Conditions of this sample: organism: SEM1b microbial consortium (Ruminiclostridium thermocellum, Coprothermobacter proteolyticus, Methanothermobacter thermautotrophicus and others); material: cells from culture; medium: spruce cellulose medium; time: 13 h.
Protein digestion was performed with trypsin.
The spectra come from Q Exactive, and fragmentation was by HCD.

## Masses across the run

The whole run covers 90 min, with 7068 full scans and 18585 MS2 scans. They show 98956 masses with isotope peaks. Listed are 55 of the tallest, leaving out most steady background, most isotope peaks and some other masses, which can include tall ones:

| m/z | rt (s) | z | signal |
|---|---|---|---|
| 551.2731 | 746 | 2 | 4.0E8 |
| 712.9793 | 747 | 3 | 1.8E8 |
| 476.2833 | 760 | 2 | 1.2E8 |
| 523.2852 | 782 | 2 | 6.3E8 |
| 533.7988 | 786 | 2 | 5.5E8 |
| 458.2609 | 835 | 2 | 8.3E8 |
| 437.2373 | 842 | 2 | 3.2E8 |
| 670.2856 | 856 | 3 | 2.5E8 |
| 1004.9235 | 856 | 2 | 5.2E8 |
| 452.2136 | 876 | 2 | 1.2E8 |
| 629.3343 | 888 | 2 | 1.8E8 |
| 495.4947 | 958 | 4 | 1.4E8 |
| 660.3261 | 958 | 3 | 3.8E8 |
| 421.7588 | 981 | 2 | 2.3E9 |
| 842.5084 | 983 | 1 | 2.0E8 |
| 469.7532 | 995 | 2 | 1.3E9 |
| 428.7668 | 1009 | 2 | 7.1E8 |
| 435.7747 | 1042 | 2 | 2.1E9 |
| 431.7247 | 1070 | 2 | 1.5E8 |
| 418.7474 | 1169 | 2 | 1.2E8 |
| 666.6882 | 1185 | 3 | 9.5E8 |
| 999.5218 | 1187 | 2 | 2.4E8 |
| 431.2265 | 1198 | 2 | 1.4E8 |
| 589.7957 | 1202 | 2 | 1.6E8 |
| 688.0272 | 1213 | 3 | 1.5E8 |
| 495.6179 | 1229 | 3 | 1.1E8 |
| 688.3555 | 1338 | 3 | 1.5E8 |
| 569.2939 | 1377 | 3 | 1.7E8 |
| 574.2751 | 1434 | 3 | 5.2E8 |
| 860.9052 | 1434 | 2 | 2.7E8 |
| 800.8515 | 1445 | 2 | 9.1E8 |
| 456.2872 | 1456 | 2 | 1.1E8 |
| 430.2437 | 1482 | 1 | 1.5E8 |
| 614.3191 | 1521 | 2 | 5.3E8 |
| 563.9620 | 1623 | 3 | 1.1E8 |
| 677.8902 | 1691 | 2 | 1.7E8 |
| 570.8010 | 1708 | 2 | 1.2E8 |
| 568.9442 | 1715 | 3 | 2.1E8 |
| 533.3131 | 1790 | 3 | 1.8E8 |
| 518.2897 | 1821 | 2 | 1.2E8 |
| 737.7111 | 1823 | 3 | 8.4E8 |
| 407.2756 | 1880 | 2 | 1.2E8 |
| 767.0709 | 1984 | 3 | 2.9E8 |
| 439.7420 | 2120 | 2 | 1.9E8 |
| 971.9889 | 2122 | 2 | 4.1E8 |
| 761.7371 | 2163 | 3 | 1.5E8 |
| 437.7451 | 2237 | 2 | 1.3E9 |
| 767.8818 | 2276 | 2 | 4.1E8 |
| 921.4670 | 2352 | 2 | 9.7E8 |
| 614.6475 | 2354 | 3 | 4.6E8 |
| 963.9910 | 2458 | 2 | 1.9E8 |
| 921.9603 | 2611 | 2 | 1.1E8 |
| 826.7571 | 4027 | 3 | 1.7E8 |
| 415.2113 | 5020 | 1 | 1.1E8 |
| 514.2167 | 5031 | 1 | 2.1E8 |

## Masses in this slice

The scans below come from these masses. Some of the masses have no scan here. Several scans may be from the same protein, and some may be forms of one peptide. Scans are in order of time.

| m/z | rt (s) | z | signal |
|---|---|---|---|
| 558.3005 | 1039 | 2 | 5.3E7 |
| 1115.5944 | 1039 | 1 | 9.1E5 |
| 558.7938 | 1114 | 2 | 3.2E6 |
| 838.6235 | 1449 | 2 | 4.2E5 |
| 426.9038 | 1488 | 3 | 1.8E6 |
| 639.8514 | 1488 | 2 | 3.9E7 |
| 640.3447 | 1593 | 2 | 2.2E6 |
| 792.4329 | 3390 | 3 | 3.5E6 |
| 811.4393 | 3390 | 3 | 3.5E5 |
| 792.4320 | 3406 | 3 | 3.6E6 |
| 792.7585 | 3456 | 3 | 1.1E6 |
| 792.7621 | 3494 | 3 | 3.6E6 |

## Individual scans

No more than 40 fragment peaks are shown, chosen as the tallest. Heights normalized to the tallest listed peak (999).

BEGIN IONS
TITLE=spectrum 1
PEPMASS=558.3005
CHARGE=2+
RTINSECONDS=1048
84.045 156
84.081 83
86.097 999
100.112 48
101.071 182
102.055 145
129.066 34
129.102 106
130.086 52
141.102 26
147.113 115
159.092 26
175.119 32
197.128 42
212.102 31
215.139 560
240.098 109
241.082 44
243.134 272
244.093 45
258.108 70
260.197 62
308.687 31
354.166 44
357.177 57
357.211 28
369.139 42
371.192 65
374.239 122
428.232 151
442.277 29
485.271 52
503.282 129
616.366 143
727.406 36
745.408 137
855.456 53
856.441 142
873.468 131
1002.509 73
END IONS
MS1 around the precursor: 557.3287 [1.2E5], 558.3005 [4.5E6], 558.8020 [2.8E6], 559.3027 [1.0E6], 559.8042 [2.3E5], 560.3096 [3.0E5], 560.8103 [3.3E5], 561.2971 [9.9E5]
Assignments:
147.113	y1 +K
260.197	y2 +L
374.239	y3 +N
503.282	y4 +E
616.366	y5 +L
308.687	y5^2
745.408	y6 +E
873.468	y7 +Q
1002.509	y8 +E
243.134	b2 +LE
371.192	b3 +Q
129.102	y1-H2O
130.086	y1-NH3
357.211	y3-NH3
485.271	y4-H2O
855.456	y7-H2O
856.441	y7-NH3
428.232	y7-H2O^2
354.166	b3-NH3
215.139	a2
240.098	internal-EQ-H2O
244.093	internal-EN
258.108	internal-EQ
357.177	internal-LEN
84.045	immonium E-H2O
84.081	immonium K-NH3
86.097	immonium L/I
101.071	immonium Q
102.055	immonium E
Leading candidate: LEQELENLK
Certainty: confident

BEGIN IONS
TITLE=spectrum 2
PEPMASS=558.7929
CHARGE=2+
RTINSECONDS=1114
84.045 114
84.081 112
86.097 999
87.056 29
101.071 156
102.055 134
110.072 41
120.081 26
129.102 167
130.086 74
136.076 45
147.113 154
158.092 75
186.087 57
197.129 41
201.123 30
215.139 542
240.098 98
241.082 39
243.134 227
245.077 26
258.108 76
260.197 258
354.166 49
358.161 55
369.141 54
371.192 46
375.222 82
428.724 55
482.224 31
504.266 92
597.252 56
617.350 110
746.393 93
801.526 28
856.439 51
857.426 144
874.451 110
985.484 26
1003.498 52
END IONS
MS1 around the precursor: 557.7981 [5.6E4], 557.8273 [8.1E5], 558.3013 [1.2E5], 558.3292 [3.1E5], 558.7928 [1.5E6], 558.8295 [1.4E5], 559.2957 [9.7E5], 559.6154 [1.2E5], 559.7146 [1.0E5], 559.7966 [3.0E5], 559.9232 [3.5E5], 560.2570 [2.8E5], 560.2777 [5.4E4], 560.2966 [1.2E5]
Against scan 1, the neutral mass is about 0.98 Da heavier. Shared peaks include scan 1's b2, b3, y1 and y2. Shifted by that mass: that scan's y3 to 375.222, y4 to 504.266, y5 to 617.350, y6 to 746.393, y7 to 874.451.
Assignments:
147.113	y1 +K
260.197	y2 +L
375.222	y3 +N[Deamidated]
504.266	y4 +E
617.350	y5 +L
746.393	y6 +E
874.451	y7 +Q
1003.498	y8 +E
243.134	b2 +LE
371.192	b3 +Q
129.102	y1-H2O
130.086	y1-NH3
856.439	y7-H2O
857.426	y7-NH3
428.724	y7-H2O^2
985.484	y8-H2O
354.166	b3-NH3
482.224	b4-H2O
215.139	a2
240.098	internal-EQ-H2O
245.077	internal-EN[Deamidated]
258.108	internal-EQ
358.161	internal-LEN[Deamidated]
84.045	immonium E-H2O
84.081	immonium K-NH3
86.097	immonium L/I
101.071	immonium Q
102.055	immonium E
Leading candidate: LEQELEN[Deamidated]LK
Certainty: confident

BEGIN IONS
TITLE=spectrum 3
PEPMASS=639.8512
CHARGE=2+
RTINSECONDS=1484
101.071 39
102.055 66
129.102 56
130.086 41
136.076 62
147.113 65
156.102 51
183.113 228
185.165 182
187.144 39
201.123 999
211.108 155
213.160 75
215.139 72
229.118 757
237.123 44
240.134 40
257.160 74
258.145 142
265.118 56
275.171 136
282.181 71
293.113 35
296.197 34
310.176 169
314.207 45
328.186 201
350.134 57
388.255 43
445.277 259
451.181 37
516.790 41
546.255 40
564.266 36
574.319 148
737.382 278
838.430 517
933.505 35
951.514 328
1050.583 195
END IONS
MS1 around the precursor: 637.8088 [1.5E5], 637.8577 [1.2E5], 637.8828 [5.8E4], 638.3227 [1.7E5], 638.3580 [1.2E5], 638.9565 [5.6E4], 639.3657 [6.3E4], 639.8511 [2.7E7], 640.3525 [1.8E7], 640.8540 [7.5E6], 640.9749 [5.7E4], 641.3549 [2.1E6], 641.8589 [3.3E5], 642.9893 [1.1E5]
Assignments:
147.113	y1 +K
275.171	y2 +Q
388.255	y3 +L
445.277	y4 +G
574.319	y5 +E
737.382	y6 +Y
838.430	y7 +T
951.514	y8 +L
1050.583	y9 +V
229.118	b2 +EV
328.186	b3 +V
129.102	y1-H2O
130.086	y1-NH3
257.160	y2-H2O
258.145	y2-NH3
933.505	y8-H2O
516.790	y9-H2O^2
211.108	b2-H2O
310.176	b3-H2O
102.055	a1
201.123	a2
185.165	internal-VL-CO
187.144	internal-LT-CO
213.160	internal-VL
215.139	internal-LT
237.123	internal-TY-CO
265.118	internal-TY
293.113	internal-YE
296.197	internal-VLT-H2O
314.207	internal-VLT
350.134	internal-YEG
451.181	internal-TYEG
101.071	immonium Q
136.076	immonium Y
Leading candidate: EVVLTYEGLQK
Certainty: confident

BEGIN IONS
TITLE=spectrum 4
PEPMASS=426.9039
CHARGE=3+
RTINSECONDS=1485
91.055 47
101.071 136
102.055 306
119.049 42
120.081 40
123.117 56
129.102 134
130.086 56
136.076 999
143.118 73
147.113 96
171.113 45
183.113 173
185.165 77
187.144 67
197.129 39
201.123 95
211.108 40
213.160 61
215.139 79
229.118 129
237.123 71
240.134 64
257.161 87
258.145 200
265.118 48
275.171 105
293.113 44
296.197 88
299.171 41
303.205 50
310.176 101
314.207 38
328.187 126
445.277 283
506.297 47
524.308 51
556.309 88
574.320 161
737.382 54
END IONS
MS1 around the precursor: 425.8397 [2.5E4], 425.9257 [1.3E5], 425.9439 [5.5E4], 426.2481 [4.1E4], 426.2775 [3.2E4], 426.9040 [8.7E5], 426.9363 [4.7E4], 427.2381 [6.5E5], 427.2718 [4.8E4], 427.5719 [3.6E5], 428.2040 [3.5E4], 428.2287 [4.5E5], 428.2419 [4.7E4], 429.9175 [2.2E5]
The same neutral mass as scan 3, at another charge and at about the same time. Shared peaks include scan 3's b2, b3, y1, y2, y4, y5 and y6.
Assignments:
147.113	y1 +K
275.171	y2 +Q
445.277	y4 +GL
574.320	y5 +E
737.382	y6 +Y
229.118	b2 +EV
328.187	b3 +V
129.102	y1-H2O
130.086	y1-NH3
257.161	y2-H2O
258.145	y2-NH3
556.309	y5-H2O
211.108	b2-H2O
310.176	b3-H2O
524.308	b5-H2O
102.055	a1
201.123	a2
143.118	internal-GL-CO
171.113	internal-GL
185.165	internal-VL-CO
187.144	internal-LT-CO
197.129	internal-LT-H2O
213.160	internal-VL
215.139	internal-LT
237.123	internal-TY-CO
265.118	internal-TY
293.113	internal-YE
296.197	internal-VLT-H2O
299.171	internal-GLQ
314.207	internal-VLT
101.071	immonium Q
136.076	immonium Y
Leading candidate: EVVLTYEGLQK
Certainty: confident

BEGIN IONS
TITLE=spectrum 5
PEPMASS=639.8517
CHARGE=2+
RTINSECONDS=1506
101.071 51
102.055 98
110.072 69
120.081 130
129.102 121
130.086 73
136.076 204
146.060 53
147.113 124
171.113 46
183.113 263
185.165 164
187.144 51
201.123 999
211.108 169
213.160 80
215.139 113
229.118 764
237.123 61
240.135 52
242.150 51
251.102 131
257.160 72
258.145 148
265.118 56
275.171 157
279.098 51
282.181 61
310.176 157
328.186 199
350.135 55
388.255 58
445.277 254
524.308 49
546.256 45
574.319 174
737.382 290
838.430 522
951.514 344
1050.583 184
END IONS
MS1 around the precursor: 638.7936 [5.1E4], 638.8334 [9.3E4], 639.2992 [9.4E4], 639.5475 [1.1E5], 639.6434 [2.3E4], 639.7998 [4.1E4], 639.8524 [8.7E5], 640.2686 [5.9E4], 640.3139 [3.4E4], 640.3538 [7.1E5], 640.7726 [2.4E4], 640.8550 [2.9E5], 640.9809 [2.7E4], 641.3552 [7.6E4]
The same precursor as scan 3 and at about the same time. Recurring here: that scan's y2, y3, y4, y5, y6, y7, y8 and y9.
Assignments:
147.113	y1 +K
275.171	y2 +Q
388.255	y3 +L
445.277	y4 +G
574.319	y5 +E
737.382	y6 +Y
838.430	y7 +T
951.514	y8 +L
1050.583	y9 +V
229.118	b2 +EV
328.186	b3 +V
129.102	y1-H2O
130.086	y1-NH3
257.160	y2-H2O
258.145	y2-NH3
211.108	b2-H2O
310.176	b3-H2O
524.308	b5-H2O
102.055	a1
201.123	a2
171.113	internal-GL
185.165	internal-VL-CO
187.144	internal-LT-CO
213.160	internal-VL
215.139	internal-LT
237.123	internal-TY-CO
242.150	internal-LQ
265.118	internal-TY
350.135	internal-YEG
101.071	immonium Q
136.076	immonium Y
Leading candidate: EVVLTYEGLQK
Certainty: confident

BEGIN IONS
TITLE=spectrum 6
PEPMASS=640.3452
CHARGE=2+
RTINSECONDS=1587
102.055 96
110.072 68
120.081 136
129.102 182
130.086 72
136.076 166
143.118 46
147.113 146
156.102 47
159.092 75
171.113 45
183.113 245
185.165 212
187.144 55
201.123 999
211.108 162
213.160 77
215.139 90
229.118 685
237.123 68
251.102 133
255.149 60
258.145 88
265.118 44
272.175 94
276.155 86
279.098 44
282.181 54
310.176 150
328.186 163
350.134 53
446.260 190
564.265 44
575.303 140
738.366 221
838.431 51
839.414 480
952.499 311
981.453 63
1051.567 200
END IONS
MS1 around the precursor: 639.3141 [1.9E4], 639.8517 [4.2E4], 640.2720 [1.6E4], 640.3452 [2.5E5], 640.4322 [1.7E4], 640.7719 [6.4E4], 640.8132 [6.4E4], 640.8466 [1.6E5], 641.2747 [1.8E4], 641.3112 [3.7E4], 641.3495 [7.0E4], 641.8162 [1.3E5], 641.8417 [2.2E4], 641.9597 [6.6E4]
Against scan 4, this peptide measures about 0.99 Da heavier. The peaks in common include scan 4's b2, b3 and y1. Moved by the same mass: scan 4's y2 to 276.155, y4 to 446.260, y5 to 575.303, y6 to 738.366.
Assignments:
147.113	y1 +K
276.155	y2 +Q[Deamidated]
446.260	y4 +GL
575.303	y5 +E
738.366	y6 +Y
839.414	y7 +T
952.499	y8 +L
1051.567	y9 +V
229.118	b2 +EV
328.186	b3 +V
129.102	y1-H2O
130.086	y1-NH3
258.145	y2-H2O
211.108	b2-H2O
310.176	b3-H2O
102.055	a1
201.123	a2
143.118	internal-GL-CO
171.113	internal-GL
185.165	internal-VL-CO
187.144	internal-LT-CO
213.160	internal-VL
215.139	internal-LT
237.123	internal-TY-CO
265.118	internal-TY
350.134	internal-YEG
136.076	immonium Y
Leading candidate: EVVLTYEGLQ[Deamidated]K
Certainty: confident

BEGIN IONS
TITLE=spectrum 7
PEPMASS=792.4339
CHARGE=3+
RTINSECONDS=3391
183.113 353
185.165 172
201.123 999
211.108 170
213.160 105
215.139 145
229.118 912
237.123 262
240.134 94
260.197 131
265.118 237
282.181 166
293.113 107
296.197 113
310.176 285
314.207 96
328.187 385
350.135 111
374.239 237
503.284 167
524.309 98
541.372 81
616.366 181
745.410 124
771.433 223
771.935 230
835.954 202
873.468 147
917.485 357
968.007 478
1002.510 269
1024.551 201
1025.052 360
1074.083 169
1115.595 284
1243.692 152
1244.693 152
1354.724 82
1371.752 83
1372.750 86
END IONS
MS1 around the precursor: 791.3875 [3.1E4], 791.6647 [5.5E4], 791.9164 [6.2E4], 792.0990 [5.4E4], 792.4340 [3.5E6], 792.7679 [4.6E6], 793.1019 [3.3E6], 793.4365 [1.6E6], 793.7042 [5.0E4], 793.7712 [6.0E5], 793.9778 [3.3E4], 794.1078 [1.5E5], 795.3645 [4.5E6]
Against scan 4, the neutral mass is about 1096.59 Da heavier. Shared peaks include scan 4's b2 and b3. Shifted by that mass: that scan's y1 to 1243.692 (y10 here), y2 to 1371.752 (y11 here).
Assignments:
260.197	y2 +LK
374.239	y3 +N
503.284	y4 +E
616.366	y5 +L
745.410	y6 +E
873.468	y7 +Q
1002.510	y8 +E
1115.595	y9 +L
1243.692	y10 +K
1371.752	y11 +Q
771.433	y13^2 +GL
835.954	y14^2 +E
917.485	y15^2 +Y
968.007	y16^2 +T
1024.551	y17^2 +L
1074.083	y18^2 +V
229.118	b2 +EV
328.187	b3 +V
1354.724	y11-NH3
211.108	b2-H2O
310.176	b3-H2O
524.309	b5-H2O
201.123	a2
185.165	internal-VL-CO
213.160	internal-VL
215.139	internal-LT
237.123	internal-TY-CO
265.118	internal-TY
293.113	internal-YE
296.197	internal-VLT-H2O
314.207	internal-VLT
350.135	internal-YEG
771.935	y13^2 13C
1025.052	y17^2 13C
1244.693	y10 13C
1372.750	y11 13C
Leading candidate: EVVLTYEGLQKLEQELENLK
Certainty: fairly confident

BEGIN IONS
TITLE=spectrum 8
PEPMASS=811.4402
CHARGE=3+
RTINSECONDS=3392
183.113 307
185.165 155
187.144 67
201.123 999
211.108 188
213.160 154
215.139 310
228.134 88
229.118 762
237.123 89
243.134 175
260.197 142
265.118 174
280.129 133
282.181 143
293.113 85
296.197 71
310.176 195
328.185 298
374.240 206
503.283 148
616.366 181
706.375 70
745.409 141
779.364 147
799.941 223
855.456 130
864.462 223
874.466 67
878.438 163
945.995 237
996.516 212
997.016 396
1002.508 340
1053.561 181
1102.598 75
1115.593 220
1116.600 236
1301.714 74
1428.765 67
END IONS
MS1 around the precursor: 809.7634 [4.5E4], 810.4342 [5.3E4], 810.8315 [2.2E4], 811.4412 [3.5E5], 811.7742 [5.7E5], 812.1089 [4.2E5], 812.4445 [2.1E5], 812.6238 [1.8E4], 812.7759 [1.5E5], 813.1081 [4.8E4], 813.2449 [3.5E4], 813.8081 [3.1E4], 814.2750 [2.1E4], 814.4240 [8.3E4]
Relative to scan 7, the neutral mass is about 57.02 Da heavier. Recurring here: scan 7's b3, y2, y3, y4, y5, y6, y8 and y9. Moved by the same mass, divided by the ion's charge: scan 7's y11 to 1428.765, y13^2 to 799.941, y14^2 to 864.462, y15^2 to 945.995, y16^2 to 996.516.
Assignments:
260.197	y2 +LK
374.240	y3 +N
503.283	y4 +E
616.366	y5 +L
745.409	y6 +E
1002.508	y8 +EQ
1115.593	y9 +L
1428.765	y11 +QK[Carbamidomethyl]
799.941	y13^2 +GL
864.462	y14^2 +E
945.995	y15^2 +Y
996.516	y16^2 +T
1102.598	y18^2 +VL
229.118	b2 +EV
328.185	b3 +V
855.456	y7-H2O
706.375	y11-NH3^2
211.108	b2-H2O
310.176	b3-H2O
201.123	a2
185.165	internal-VL-CO
187.144	internal-LT-CO
213.160	internal-VL
215.139	internal-LT
228.134	internal-NL
237.123	internal-TY-CO
243.134	internal-LE
265.118	internal-TY
293.113	internal-YE
997.016	y16^2 13C
1116.600	y9 13C
Leading candidate: EVVLTYEGLQK[Carbamidomethyl]LEQELENLK
Certainty: leaning

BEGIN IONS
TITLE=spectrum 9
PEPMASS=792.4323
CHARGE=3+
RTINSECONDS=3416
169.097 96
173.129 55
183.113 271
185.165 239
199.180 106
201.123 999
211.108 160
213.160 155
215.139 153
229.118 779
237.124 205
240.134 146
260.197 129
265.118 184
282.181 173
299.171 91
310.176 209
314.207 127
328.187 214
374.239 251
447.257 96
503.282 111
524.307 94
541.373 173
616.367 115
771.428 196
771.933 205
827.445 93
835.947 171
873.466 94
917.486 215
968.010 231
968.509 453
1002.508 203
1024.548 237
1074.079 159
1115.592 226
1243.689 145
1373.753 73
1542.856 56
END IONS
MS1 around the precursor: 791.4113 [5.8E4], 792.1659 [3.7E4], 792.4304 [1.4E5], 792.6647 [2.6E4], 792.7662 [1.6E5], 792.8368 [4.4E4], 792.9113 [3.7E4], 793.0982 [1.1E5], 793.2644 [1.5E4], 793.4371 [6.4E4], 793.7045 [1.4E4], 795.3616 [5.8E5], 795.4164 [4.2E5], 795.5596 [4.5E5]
The same precursor as scan 7 and at about the same time. Recurring here: scan 7's y9, y10, y13^2, y14^2, y15^2, y16^2, y17^2 and y18^2.
Assignments:
260.197	y2 +LK
374.239	y3 +N
503.282	y4 +E
616.367	y5 +L
873.466	y7 +QE
1002.508	y8 +E
1115.592	y9 +L
1243.689	y10 +K
771.428	y13^2 +GLQ
835.947	y14^2 +E
917.486	y15^2 +Y
968.010	y16^2 +T
1024.548	y17^2 +L
1074.079	y18^2 +V
229.118	b2 +EV
328.187	b3 +V
827.445	y14-NH3^2
211.108	b2-H2O
310.176	b3-H2O
524.307	b5-H2O
201.123	a2
185.165	internal-VL-CO
213.160	internal-VL
215.139	internal-LT
237.124	internal-TY-CO
265.118	internal-TY
299.171	internal-GLQ
314.207	internal-VLT
771.933	y13^2 13C
968.509	y16^2 13C
Leading candidate: EVVLTYEGLQKLEQELENLK
Certainty: confident

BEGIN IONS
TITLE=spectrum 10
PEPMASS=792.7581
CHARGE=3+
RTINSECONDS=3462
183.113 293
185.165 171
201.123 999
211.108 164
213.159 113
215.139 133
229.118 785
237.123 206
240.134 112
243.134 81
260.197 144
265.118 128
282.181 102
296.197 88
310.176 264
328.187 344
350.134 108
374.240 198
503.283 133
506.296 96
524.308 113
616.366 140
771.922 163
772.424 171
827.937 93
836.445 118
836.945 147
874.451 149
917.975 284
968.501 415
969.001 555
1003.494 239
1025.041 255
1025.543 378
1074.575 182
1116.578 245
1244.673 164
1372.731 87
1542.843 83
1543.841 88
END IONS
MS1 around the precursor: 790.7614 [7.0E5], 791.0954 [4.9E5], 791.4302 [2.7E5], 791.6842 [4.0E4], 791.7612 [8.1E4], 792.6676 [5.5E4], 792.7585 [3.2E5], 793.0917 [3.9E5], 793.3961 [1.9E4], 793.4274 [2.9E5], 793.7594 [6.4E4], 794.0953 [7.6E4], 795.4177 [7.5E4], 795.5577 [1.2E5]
Relative to scan 7, the neutral mass is about 0.97 Da heavier. Recurring here: scan 7's b2, b3, y2, y3, y4 and y5. Moved by the same mass: scan 7's y7 to 874.451, y8 to 1003.494, y9 to 1116.578, y10 to 1244.673, y11 to 1372.731.
Assignments:
260.197	y2 +LK
374.240	y3 +N
503.283	y4 +E
616.366	y5 +L
874.451	y7 +Q[Deamidated]E
1003.494	y8 +E
1116.578	y9 +L
1244.673	y10 +K
1372.731	y11 +Q
1542.843	y13 +GL
771.922	y13^2
836.445	y14^2 +E
917.975	y15^2 +Y
968.501	y16^2 +T
1025.041	y17^2 +L
1074.575	y18^2 +V
229.118	b2 +EV
328.187	b3 +V
827.937	y14-NH3^2
211.108	b2-H2O
310.176	b3-H2O
524.308	b5-H2O
201.123	a2
185.165	internal-VL-CO
213.159	internal-VL
215.139	internal-LT
237.123	internal-TY-CO
243.134	internal-LE
265.118	internal-TY
350.134	internal-YEG
772.424	y13^2 13C
836.945	y14^2 13C
969.001	y16^2 13C
1025.543	y17^2 13C
1543.841	y13 13C
Leading candidate: EVVLTYEGLQKLEQ[Deamidated]ELENLK
Certainty: confident

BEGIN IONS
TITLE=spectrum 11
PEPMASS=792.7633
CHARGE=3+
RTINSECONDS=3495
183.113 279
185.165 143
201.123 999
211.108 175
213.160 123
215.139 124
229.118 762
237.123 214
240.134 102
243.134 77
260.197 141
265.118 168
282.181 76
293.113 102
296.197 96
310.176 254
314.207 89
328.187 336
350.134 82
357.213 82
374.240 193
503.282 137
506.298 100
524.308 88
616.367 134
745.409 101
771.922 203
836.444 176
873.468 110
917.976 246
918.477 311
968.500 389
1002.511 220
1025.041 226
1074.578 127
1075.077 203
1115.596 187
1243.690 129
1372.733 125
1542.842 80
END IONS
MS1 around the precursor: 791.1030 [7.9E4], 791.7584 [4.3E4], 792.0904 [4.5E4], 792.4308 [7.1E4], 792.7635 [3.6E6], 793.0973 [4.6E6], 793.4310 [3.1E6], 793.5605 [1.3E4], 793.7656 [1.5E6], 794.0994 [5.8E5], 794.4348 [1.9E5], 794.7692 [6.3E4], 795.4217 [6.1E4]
Same precursor as scan 10. A modification may sit on another residue here, which would move the fragments between the two sites. Recurring here: scan 10's y11, y13, y13^2, y14^2, y15^2, y16^2, y17^2 and y18^2.
Assignments:
260.197	y2 +LK
374.240	y3 +N
503.282	y4 +E
616.367	y5 +L
745.409	y6 +E
873.468	y7 +Q
1002.511	y8 +E
1115.596	y9 +L
1243.690	y10 +K
1372.733	y11 +Q[Deamidated]
1542.842	y13 +GL
771.922	y13^2
836.444	y14^2 +E
917.976	y15^2 +Y
968.500	y16^2 +T
1025.041	y17^2 +L
1074.578	y18^2 +V
229.118	b2 +EV
328.187	b3 +V
357.213	y3-NH3
211.108	b2-H2O
310.176	b3-H2O
524.308	b5-H2O
201.123	a2
185.165	internal-VL-CO
213.160	internal-VL
215.139	internal-LT
237.123	internal-TY-CO
243.134	internal-LQ[Deamidated]
265.118	internal-TY
293.113	internal-YE
296.197	internal-VLT-H2O
314.207	internal-VLT
350.134	internal-YEG
918.477	y15^2 13C
1075.077	y18^2 13C
Leading candidate: EVVLTYEGLQ[Deamidated]KLEQELENLK
Certainty: fairly confident

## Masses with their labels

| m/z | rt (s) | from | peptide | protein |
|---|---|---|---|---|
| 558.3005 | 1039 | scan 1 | LEQELENLK | greA |
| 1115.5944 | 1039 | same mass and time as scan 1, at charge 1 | LEQELENLK | greA |
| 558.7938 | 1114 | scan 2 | LEQELEN[Deamidated]LK | greA |
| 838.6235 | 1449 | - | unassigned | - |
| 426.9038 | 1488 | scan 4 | EVVLTYEGLQK | greA |
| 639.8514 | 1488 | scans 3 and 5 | EVVLTYEGLQK | greA |
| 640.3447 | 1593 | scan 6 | EVVLTYEGLQ[Deamidated]K | greA |
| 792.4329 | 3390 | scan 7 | EVVLTYEGLQKLEQELENLK | greA |
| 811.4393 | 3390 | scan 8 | EVVLTYEGLQK[Carbamidomethyl]LEQELENLK (uncertain) | greA, if the peptide is right |
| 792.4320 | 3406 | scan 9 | EVVLTYEGLQKLEQELENLK | greA |
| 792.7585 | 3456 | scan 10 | EVVLTYEGLQKLEQ[Deamidated]ELENLK | greA |
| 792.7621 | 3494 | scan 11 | EVVLTYEGLQ[Deamidated]KLEQELENLK | greA |

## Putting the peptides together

- Scans 1, 2, 3, 4, 5, 6, 7, 9, 10 and 11: 3 peptides of Transcription elongation factor GreA (greA, A3DJG6, Acetivibrio thermocellus). These scans cover residues 6-25 of its 159 residues. Scan 8 may belong here too.